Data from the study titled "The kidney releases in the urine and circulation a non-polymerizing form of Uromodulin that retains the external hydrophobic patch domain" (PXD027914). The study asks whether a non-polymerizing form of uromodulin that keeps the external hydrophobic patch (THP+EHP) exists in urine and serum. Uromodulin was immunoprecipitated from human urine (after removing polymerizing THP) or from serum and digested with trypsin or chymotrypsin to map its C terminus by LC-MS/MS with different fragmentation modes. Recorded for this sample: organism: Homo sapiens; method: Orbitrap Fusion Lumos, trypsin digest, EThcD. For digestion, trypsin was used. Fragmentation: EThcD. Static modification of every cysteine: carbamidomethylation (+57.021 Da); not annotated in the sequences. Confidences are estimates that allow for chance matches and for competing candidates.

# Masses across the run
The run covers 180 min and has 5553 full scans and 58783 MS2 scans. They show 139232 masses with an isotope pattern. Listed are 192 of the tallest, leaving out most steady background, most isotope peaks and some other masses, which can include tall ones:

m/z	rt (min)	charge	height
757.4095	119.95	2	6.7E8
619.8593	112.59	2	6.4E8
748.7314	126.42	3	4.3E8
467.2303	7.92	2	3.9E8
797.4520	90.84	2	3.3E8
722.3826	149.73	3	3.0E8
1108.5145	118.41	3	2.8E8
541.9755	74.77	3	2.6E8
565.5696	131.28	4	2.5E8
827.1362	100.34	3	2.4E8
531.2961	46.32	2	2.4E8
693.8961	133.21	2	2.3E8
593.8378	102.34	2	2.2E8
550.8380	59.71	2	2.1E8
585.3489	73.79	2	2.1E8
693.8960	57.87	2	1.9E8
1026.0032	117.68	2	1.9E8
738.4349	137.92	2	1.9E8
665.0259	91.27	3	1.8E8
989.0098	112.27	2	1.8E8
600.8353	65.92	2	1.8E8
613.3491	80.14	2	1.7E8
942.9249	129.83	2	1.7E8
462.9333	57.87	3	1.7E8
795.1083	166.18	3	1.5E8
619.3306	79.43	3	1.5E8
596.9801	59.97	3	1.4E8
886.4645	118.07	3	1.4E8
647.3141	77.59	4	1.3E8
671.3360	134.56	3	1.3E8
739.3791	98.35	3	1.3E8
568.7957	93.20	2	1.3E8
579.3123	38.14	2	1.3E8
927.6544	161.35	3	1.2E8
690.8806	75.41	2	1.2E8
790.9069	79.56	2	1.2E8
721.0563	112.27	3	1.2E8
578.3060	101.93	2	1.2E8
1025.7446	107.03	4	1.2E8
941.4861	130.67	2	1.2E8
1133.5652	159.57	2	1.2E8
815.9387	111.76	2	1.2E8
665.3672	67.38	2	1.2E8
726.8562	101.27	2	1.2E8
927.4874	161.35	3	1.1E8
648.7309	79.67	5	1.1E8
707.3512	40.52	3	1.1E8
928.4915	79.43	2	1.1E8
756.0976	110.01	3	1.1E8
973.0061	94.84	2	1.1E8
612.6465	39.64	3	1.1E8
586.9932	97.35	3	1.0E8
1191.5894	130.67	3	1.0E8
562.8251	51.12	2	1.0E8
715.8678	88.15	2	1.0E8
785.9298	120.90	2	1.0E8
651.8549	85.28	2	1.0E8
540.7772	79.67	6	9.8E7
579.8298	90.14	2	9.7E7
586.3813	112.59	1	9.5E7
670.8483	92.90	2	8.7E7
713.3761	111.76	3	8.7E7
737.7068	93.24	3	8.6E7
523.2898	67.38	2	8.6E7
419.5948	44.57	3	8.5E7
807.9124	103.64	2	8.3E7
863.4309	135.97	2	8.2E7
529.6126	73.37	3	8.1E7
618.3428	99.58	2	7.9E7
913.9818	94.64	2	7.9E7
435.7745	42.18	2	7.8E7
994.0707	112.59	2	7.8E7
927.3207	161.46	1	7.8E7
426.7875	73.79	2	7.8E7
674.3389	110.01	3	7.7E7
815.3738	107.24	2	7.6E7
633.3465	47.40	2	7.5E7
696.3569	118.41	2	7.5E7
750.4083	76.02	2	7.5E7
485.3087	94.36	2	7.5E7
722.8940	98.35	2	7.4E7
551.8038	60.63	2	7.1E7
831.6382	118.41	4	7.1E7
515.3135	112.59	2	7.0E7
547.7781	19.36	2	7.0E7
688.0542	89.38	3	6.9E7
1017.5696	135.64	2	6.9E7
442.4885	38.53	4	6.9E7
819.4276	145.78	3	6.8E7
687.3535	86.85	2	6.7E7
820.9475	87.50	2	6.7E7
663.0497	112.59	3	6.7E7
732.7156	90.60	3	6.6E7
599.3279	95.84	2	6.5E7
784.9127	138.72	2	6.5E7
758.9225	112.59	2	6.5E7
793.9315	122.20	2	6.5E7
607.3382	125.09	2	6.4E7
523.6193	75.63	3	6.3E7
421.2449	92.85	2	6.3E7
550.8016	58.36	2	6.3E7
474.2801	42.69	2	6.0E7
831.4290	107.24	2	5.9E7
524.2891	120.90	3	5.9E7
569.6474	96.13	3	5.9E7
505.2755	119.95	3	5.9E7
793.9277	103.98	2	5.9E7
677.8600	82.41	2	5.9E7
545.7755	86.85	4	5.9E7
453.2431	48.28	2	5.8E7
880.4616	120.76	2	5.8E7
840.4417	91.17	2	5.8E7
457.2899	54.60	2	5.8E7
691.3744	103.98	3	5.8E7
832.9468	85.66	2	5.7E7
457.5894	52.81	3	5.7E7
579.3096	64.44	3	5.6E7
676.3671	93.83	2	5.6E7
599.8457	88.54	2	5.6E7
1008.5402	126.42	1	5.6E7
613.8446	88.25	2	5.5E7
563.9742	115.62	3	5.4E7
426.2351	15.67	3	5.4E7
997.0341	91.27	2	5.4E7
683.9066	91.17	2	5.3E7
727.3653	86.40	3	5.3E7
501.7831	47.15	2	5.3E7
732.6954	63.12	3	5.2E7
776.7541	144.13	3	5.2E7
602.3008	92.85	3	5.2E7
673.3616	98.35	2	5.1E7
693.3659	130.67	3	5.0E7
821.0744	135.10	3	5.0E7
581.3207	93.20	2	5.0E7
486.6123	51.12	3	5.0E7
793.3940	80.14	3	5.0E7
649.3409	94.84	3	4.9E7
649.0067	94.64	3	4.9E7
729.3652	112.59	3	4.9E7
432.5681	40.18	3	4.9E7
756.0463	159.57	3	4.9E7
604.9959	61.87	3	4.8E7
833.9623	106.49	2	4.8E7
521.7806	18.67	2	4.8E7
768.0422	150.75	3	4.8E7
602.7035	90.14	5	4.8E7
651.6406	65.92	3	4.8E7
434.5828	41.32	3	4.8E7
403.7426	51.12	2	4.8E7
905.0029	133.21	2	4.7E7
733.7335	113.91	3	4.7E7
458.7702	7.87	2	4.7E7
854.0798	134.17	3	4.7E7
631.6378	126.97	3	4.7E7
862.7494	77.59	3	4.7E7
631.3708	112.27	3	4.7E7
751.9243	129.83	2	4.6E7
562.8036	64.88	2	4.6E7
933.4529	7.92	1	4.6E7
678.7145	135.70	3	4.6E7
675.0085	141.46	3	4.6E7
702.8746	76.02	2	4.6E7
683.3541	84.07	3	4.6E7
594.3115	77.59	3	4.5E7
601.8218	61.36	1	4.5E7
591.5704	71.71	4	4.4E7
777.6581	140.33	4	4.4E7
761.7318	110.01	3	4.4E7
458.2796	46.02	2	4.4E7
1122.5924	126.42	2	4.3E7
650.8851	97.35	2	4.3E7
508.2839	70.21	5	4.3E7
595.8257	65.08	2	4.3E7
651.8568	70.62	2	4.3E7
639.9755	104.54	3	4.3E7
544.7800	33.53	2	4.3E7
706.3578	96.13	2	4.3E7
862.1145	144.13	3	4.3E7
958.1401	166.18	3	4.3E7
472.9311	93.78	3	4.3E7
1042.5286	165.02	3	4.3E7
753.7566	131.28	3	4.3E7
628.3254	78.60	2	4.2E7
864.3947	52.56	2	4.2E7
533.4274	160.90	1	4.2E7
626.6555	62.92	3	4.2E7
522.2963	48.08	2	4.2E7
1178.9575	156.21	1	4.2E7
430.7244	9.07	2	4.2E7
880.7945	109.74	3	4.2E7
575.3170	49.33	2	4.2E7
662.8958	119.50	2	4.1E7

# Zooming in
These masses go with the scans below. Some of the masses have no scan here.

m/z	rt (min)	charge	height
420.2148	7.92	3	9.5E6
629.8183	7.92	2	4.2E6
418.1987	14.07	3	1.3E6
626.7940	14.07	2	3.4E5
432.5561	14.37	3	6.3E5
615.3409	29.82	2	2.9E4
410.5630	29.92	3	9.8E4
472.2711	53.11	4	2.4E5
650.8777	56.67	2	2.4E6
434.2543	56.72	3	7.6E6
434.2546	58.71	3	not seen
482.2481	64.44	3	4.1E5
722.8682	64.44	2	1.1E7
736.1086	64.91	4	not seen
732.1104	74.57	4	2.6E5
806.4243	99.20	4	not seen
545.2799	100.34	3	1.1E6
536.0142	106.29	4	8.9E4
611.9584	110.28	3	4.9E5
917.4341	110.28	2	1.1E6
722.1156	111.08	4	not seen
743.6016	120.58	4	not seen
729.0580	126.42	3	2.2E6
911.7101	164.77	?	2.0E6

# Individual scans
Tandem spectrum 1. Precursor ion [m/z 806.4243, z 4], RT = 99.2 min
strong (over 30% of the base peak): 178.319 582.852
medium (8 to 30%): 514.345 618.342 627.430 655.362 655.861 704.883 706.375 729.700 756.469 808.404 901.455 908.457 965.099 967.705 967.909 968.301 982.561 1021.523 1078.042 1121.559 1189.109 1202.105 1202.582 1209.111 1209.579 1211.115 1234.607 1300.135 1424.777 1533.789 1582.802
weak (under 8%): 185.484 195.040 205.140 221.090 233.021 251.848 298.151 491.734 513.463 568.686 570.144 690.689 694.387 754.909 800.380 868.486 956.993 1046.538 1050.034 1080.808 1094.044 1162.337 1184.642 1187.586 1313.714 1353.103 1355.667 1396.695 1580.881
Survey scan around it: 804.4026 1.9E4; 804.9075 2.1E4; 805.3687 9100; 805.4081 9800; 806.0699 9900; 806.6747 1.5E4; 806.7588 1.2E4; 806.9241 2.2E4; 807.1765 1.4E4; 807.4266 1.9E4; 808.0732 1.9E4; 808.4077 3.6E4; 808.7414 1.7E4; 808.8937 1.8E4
Ranked matches:
  LINRLEEPSGGQITVDGEEVTALDANGLRR | 90%
Assignments: 514.35 c4 | 627.43 c5 | 754.91 b14^2+ | 756.47 c6 | 808.40 y15^2+ | 868.49 b7 | 908.46 y17^2+ | 956.99 z18^2+ | 982.56 c8 | 1078.04 z21^2+ | 1121.56 z22^2+ | 1234.61 z24^2+ | 1355.67 z26^2+ | 1424.78 c13

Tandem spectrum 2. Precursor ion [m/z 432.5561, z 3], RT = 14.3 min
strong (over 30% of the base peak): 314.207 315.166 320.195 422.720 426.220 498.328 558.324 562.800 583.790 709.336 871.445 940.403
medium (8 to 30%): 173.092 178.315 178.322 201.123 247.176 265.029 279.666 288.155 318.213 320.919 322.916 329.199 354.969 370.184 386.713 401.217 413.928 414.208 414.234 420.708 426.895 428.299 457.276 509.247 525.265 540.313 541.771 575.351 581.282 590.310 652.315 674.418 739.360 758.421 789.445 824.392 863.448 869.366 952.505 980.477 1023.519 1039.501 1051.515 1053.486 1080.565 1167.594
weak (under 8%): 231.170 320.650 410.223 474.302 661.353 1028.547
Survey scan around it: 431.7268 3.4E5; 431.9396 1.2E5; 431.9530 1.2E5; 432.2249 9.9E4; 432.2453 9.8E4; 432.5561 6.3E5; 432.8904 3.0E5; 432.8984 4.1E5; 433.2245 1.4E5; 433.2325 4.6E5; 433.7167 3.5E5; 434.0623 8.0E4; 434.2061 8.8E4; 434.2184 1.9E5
Ranked matches:
  HDREPGCALLK | 99%
Assignments: 426.22 c3 | 428.30 z4 | 583.79 c10^2+ | 652.32 c5 | 709.34 c6 | 758.42 y7 | 869.37 c7 | 871.45 z8 | 940.40 c8 | 1028.55 z9+H | 1053.49 c9
Probable co-eluting peptide: KTAGVTVDYQSK [z=3] - 457.28 b5 | 525.27 y4 | 558.32 b6 | 739.36 y6

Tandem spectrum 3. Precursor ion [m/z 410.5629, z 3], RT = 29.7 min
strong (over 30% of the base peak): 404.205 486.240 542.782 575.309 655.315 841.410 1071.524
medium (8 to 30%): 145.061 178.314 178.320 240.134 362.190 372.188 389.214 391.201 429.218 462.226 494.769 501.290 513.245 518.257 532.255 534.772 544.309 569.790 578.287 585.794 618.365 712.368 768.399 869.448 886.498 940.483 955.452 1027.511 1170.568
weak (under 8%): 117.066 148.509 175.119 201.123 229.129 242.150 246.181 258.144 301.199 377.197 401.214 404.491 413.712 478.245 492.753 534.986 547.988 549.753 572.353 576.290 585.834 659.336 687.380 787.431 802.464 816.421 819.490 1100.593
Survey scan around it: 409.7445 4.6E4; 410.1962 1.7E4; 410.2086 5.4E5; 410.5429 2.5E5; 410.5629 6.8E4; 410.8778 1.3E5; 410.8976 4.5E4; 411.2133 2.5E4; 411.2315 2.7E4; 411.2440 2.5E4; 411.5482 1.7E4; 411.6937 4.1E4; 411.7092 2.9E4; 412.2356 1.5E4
Ranked matches:
  VQIGEDKVDVK | 90%
Assignments: 246.18 y2 | 377.20 b7-NH3^2+ | 492.75 b9^2+ | 544.31 c5 | 572.35 z5 | 659.34 c6 | 687.38 z6 | 787.43 c7 | 816.42 z7 | 886.50 c8 | 1100.59 c10

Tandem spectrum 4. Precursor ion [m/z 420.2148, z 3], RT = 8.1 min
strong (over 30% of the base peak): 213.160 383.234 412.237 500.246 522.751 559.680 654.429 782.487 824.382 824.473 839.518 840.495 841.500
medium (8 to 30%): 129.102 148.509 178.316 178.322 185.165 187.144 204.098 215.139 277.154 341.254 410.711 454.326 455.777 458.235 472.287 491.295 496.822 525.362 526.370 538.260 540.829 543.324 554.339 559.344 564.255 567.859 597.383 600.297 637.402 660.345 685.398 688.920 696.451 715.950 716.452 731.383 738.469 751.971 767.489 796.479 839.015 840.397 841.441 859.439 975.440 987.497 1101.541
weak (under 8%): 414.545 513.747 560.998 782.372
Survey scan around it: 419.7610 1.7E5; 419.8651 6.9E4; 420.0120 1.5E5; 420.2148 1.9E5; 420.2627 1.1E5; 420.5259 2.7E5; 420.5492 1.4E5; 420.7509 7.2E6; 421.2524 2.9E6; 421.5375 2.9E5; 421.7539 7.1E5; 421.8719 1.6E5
Ranked matches:
  TIQYHAQQNR | 90%
Assignments: 187.14 a2 | 215.14 b2 | 522.75 y8^2+ | 600.30 z5 | 660.35 c5 | 731.38 c6 | 859.44 c7 | 987.50 c8 | 1101.54 c9

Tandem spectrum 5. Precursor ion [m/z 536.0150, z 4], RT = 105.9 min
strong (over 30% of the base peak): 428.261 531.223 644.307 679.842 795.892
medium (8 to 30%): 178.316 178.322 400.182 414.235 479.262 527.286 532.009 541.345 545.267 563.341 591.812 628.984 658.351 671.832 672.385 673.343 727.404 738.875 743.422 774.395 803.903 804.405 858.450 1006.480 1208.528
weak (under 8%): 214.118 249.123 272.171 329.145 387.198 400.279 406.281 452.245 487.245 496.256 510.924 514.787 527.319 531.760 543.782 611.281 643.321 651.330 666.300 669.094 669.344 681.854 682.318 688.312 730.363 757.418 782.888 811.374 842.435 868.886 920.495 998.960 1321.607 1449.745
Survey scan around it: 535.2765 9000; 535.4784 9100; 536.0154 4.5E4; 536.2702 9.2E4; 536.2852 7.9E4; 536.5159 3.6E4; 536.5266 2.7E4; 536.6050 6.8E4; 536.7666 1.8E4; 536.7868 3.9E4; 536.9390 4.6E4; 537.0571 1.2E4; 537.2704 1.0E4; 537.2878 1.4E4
Ranked matches:
  KLFDELHGELYNADYWK | 99%
Assignments: 406.28 c3 | 479.26 c8^2+ | 487.25 b12^3+ | 496.26 y3 | 510.92 b13^3+ | 531.76 precursor-NH3^4+ | 532.01 precursor-NH3^4+ isotope | 543.78 c9^2+ | 591.81 b10^2+ | 611.28 y4 | 666.30 z5 | 673.34 b11^2+ | 681.85 c11^2+ | 682.32 y5 | 730.36 b12^2+ | 738.88 c12^2+ | 774.40 c13^2+ | 811.37 z13^2+ | 868.89 z14^2+ | 998.96 z16^2+ | 1006.48 c16^2+

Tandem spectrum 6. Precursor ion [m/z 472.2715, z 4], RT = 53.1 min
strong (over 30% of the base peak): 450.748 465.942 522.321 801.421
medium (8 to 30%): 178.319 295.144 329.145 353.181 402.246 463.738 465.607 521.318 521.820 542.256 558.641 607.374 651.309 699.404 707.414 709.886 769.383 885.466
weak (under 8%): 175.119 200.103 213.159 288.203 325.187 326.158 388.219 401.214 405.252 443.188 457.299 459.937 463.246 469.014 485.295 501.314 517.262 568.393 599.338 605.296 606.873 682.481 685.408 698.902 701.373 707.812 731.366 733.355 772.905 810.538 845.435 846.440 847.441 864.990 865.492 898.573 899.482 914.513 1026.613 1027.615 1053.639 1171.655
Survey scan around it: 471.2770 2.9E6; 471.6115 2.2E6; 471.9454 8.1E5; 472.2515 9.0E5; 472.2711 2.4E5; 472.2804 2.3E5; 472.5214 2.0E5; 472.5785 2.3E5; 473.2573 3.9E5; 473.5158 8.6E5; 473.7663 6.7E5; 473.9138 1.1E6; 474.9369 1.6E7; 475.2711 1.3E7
Ranked matches:
  LVLRPQEISNHPEVVR | 90%
Assignments: 175.12 y1 | 213.16 b2 | 558.64 y14^3+ | 772.91 z13^2+ | 864.99 c15^2+ | 865.49 c15^2+ isotope | 1053.64 c9

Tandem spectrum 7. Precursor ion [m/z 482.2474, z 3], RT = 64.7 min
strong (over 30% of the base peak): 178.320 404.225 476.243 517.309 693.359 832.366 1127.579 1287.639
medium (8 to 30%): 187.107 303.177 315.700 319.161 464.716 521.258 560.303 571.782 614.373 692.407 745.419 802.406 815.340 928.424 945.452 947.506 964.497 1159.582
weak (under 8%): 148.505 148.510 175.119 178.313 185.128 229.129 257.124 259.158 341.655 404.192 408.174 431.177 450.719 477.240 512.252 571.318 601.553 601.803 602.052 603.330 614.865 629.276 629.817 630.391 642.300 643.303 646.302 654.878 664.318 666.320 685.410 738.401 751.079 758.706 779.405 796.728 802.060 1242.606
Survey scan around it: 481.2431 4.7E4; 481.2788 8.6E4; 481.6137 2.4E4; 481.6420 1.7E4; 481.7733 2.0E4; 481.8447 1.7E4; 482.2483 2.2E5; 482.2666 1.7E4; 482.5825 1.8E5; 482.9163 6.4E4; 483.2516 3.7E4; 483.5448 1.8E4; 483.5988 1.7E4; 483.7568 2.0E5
Ranked matches:
  VSDEPTADLLTQR | 99%
Assignments: 175.12 y1 | 187.11 b2 | 259.16 y4^2+ | 303.18 y2 | 315.70 y5^2+ | 319.16 c3 | 404.23 y3 | 431.18 b4 | 476.24 precursor-H2O^3+ | 517.31 y4 | 614.37 z5 | 629.28 b6 | 629.82 y11^2+ | 630.39 y5 | 646.30 c6 | 745.42 y6 | 815.34 b8 | 832.37 c8 | 928.42 b9 | 945.45 c9 | 1127.58 z10 | 1159.58 c11 | 1242.61 z11 | 1287.64 c12

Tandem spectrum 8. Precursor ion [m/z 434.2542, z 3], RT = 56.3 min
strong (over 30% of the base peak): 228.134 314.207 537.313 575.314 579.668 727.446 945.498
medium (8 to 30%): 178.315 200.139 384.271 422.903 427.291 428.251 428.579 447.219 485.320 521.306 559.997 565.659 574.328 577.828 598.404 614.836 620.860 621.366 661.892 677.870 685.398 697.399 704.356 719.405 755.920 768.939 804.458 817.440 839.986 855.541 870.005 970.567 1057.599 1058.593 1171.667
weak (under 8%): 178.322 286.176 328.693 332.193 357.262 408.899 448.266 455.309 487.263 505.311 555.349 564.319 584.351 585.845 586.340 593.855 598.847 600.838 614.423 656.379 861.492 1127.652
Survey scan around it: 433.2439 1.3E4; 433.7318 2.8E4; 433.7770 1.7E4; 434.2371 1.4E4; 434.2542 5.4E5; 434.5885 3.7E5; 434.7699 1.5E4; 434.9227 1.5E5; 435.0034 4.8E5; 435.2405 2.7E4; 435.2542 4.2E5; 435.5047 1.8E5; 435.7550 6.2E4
Ranked matches:
  NLSDKELQLIK | 99%
Assignments: 200.14 a2 | 228.13 b2 | 332.19 c3 | 357.26 z3 | 428.25 precursor-H2O^3+ | 428.58 precursor-NH3^3+ | 447.22 c4 | 485.32 z4 | 537.31 y9^2+ | 575.31 c5 | 577.83 b10^2+ | 585.85 z10^2+ | 586.34 c10^2+ | 593.86 y10^2+ | 598.40 z5 | 614.42 y5 | 704.36 c6 | 727.45 z6 | 817.44 c7 | 855.54 z7 | 945.50 c8 | 970.57 z8 | 1057.60 z9 | 1058.59 c9 | 1171.67 c10

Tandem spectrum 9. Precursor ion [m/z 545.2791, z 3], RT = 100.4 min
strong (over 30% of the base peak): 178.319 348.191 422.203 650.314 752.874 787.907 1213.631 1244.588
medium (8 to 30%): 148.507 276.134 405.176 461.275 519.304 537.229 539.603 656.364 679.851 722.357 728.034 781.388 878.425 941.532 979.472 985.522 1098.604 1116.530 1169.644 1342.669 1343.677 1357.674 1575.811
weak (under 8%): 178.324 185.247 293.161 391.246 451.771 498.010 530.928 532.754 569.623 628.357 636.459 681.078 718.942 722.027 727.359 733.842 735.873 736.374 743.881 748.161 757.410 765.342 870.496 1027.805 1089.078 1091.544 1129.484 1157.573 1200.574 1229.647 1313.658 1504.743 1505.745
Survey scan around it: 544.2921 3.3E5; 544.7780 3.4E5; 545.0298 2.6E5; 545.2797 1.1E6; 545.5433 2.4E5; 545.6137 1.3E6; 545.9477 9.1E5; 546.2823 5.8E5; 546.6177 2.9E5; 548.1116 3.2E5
Ranked matches:
  FQEDLDITHQLFK | 99%
Assignments: 276.13 b2 | 293.16 c2 | 391.25 z3 | 405.18 b3 | 422.20 c3 | 519.30 z4 | 537.23 c4 | 539.60 precursor-NH3^3+ | 650.31 c5 | 656.36 z5 | 679.85 y11^2+ | 735.87 z12^2+ | 736.37 z12^2+ isotope | 743.88 y12^2+ | 752.87 c12^2+ | 757.41 z6 | 765.34 c6 | 870.50 z7 | 878.43 c7 | 979.47 c8 | 985.52 z8 | 1098.60 z9 | 1116.53 c9 | 1213.63 z10 | 1229.65 y10 | 1244.59 c10 | 1342.67 z11 | 1343.68 z11+H | 1357.67 c11 | 1504.74 c12 | 1505.75 c12 isotope

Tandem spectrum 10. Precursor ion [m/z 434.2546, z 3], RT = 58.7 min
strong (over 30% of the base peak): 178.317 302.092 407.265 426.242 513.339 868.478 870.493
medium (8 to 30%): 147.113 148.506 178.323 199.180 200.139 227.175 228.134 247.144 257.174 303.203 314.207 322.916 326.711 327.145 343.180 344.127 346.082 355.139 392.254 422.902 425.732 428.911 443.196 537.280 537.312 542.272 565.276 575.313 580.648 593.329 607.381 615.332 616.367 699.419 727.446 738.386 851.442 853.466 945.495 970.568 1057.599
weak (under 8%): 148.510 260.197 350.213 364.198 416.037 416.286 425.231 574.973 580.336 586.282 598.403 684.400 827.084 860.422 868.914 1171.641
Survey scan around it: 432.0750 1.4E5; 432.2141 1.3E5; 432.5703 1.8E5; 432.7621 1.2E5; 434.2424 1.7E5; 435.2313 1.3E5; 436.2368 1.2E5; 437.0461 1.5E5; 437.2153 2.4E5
Same precursor as scan 8, but 2 min later. Recurring here: that scan's b2, c5, c8, y9^2+, z5, z6, z8 and z9.
Ranked matches:
  NLSDKELQLIK | 90%
Assignments: 147.11 y1 | 200.14 a2 | 228.13 b2 | 260.20 y2 | 537.31 y9^2+ | 575.31 c5 | 598.40 z5 | 727.45 z6 | 945.50 c8 | 970.57 z8 | 1057.60 z9

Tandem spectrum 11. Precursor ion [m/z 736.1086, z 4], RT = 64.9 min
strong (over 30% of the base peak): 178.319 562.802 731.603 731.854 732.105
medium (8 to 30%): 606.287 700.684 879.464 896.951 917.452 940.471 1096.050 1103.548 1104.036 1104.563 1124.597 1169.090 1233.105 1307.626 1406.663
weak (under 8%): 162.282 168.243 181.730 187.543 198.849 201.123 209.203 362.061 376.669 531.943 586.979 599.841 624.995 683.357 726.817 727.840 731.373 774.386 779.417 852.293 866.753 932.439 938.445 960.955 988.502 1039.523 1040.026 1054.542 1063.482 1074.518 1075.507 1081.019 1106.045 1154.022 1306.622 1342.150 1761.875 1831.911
Ranked matches:
  VLQHAADAQSAAQAYHLSLNTQEM[+15.9949]AEK | 90%
Assignments: 731.60 precursor-H2O^4+ | 731.85 precursor-NH3^4+ | 732.11 precursor-NH3^4+ isotope | 896.95 c17^2+ | 917.45 b9-NH3 | 932.44 b26^3+ | 940.47 c18^2+ | 960.96 y17^2+ | 988.50 b19^2+ | 1063.48 z9 | 1074.52 b11-H2O | 1075.51 b11-NH3 | 1096.05 b21^2+ | 1104.04 y20^2+ | 1104.56 c21^2+ | 1233.11 c23^2+ | 1306.62 c24^2+ | 1342.15 c25^2+ | 1406.66 c26^2+

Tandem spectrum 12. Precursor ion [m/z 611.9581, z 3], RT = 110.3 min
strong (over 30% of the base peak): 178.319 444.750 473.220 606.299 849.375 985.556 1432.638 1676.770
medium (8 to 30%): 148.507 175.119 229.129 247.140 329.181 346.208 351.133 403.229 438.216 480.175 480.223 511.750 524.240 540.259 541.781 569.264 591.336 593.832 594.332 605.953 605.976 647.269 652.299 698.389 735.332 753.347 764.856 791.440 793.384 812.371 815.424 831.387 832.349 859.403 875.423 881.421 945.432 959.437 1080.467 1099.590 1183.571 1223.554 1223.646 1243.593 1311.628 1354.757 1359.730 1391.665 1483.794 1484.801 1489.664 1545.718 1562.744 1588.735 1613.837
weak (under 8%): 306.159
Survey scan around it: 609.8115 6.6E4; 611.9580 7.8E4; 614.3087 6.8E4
Ranked matches:
  TAGVGDFQVFGSQYAMR | 99%
Assignments: 175.12 y1 | 247.14 c3 | 306.16 y2 | 329.18 b4 | 346.21 c4 | 403.23 c5 | 480.22 y8^2+ | 524.24 z4 | 540.26 y4 | 605.95 precursor-H2O^3+ | 652.30 z5 | 753.35 y13^2+ | 793.38 c8 | 812.37 y7 | 831.39 y15^2+ | 875.42 b9 | 959.44 y8 | 1183.57 c12 | 1311.63 c13 | 1432.64 z12 | 1489.66 z13 | 1545.72 c15 | 1588.74 z14 | 1676.77 c16
Probable co-eluting peptide: GM[+15.9949]EEAIANLPPSFATLR [z=3] - 647.27 b6 | 791.44 y7 | 832.35 b8 | 945.43 b9

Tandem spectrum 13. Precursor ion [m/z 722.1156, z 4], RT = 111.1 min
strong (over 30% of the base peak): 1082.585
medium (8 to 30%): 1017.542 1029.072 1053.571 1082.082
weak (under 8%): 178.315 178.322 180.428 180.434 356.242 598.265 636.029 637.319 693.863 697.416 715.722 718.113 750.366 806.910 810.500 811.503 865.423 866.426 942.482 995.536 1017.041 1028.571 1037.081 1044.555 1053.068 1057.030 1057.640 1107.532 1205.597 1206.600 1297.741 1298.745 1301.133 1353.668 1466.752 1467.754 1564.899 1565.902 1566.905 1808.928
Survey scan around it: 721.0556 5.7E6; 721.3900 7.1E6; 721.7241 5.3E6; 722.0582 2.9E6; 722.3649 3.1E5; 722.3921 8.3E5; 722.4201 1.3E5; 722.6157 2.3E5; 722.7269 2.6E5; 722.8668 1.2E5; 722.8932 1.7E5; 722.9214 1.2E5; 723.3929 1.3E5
Ranked matches:
  DTQFHINPTGQFIIGGPVGDCGLTGRK | 60%
Assignments: 637.32 y13^2+ | 693.86 y14^2+ | 750.37 b13^2+ | 806.91 b14^2+

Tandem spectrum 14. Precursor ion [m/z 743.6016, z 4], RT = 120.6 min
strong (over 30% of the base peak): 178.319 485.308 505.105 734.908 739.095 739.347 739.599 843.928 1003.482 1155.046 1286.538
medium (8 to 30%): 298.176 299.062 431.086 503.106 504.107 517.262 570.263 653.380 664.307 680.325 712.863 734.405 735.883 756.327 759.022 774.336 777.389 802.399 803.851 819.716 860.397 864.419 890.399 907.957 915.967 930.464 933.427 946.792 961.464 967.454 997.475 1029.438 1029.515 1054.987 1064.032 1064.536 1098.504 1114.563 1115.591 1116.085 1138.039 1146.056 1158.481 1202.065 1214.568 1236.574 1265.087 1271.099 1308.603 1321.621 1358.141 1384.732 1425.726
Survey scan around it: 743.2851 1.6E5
Ranked matches:
  EQGTHEGCIEQVYGLFKDSLYGSEPK | 99%
Assignments: 517.26 y5 | 570.26 c5 | 664.31 z6 | 680.33 y6 | 712.86 z13^2+ | 739.10 precursor-H2O^4+ | 739.35 precursor-NH3^4+ | 739.60 precursor-NH3^4+ isotope | 756.33 c7 | 777.39 z7 | 802.40 y14^2+ | 843.93 z15^2+ | 864.42 z8 | 907.96 z16^2+ | 915.97 y16^2+ | 933.43 c16^2+ | 997.48 c17^2+ | 1029.44 c9 | 1054.99 c18^2+ | 1098.50 c19^2+ | 1155.05 c20^2+ | 1158.48 c10 | 1202.07 z21^2+ | 1236.57 c21^2+ | 1265.09 c22^2+ | 1286.54 c11 | 1308.60 c23^2+ | 1425.73 z13+H

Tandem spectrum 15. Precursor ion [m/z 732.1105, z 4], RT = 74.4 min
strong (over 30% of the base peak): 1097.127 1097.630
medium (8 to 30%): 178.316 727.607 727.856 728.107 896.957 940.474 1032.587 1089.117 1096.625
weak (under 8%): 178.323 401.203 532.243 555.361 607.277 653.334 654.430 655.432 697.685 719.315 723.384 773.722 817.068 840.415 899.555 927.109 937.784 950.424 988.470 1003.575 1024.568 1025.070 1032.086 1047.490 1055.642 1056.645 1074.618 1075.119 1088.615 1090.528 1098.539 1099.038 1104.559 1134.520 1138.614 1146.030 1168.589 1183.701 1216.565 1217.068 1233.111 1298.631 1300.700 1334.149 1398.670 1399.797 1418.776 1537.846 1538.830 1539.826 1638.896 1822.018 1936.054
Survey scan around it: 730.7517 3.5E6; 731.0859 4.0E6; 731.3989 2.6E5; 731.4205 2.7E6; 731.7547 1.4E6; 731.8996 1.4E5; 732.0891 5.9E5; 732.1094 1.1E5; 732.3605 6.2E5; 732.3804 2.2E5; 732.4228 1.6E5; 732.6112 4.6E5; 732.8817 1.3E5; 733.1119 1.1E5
Relative to scan 11, the neutral mass is about 15.99 Da lighter. Shared peaks include scan 11's c17^2+, c18^2+, c21^2+ and c23^2+. Moved by the same mass, divided by the ion's charge: that scan's b26^3+ to 927.11, c24^2+ to 1298.63, c25^2+ to 1334.15, c26^2+ to 1398.67, z9 to 1047.49.
Ranked matches:
  VLQHAADAQSAAQAYHLSLNTQEMAEK | 90%
Assignments: 607.28 y5 | 719.32 z6 | 727.61 precursor-H2O^4+ | 727.86 precursor-NH3^4+ | 728.11 precursor-NH3^4+ isotope | 773.72 b22^3+ | 840.42 c16^2+ | 896.96 c17^2+ | 927.11 b26^3+ | 940.47 c18^2+ | 950.42 y8 | 988.47 z18^2+ | 1047.49 z9 | 1104.56 c21^2+ | 1134.52 z10 | 1168.59 c22^2+ | 1216.57 z23^2+ | 1217.07 z23^2+ isotope | 1233.11 c23^2+ | 1298.63 c24^2+ | 1334.15 c25^2+ | 1398.67 c26^2+

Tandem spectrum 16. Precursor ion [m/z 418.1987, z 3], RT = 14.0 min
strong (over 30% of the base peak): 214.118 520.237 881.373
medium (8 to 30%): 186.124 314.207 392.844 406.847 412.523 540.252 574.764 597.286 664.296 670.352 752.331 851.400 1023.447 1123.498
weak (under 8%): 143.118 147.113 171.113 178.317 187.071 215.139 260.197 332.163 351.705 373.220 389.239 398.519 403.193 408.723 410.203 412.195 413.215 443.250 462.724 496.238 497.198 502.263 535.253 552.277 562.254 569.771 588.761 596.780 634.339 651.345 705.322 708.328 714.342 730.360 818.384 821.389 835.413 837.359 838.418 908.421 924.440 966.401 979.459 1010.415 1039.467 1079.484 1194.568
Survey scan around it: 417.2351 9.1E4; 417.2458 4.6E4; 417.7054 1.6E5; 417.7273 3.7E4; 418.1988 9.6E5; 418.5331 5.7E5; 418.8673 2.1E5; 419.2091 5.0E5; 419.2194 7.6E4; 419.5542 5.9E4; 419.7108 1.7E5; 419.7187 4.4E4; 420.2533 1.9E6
Ranked matches:
  NVDGHDPEEIK | 99%
Assignments: 147.11 y1 | 186.12 a2 | 214.12 b2 | 260.20 y2 | 373.22 z3 | 389.24 y3 | 403.19 c4 | 412.20 precursor-H2O^3+ | 412.52 precursor-NH3^3+ | 462.72 y8^2+ | 497.20 b9^2+ | 502.26 z4 | 520.24 y9^2+ | 540.25 c5 | 562.25 c10^2+ | 569.77 y10^2+ | 714.34 z6 | 730.36 y6 | 752.33 c7 | 851.40 z7 | 881.37 c8 | 908.42 z8 | 924.44 y8 | 1010.42 c9 | 1023.45 z9 | 1039.47 y9 | 1123.50 c10

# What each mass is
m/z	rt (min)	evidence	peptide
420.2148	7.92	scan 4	TIQYHAQQNR
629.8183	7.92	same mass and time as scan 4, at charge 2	TIQYHAQQNR
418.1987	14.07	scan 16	NVDGHDPEEIK
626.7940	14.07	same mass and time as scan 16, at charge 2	NVDGHDPEEIK
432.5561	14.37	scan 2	HDREPGCALLK
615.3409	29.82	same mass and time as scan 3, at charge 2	VQIGEDKVDVK
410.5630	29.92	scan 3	VQIGEDKVDVK
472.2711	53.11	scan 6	LVLRPQEISNHPEVVR
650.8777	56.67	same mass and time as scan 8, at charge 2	NLSDKELQLIK
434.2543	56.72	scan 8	NLSDKELQLIK
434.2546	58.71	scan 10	NLSDKELQLIK
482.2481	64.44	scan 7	VSDEPTADLLTQR
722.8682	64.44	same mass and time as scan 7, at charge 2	VSDEPTADLLTQR
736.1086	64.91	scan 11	VLQHAADAQSAAQAYHLSLNTQEM[+15.9949]AEK
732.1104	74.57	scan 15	VLQHAADAQSAAQAYHLSLNTQEMAEK
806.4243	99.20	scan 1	LINRLEEPSGGQITVDGEEVTALDANGLRR
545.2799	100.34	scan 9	FQEDLDITHQLFK
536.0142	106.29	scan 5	KLFDELHGELYNADYWK
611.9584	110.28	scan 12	TAGVGDFQVFGSQYAMR
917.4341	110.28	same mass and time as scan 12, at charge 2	TAGVGDFQVFGSQYAMR
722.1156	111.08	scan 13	DTQFHINPTGQFIIGGPVGDCGLTGRK (uncertain)
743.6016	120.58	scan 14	EQGTHEGCIEQVYGLFKDSLYGSEPK
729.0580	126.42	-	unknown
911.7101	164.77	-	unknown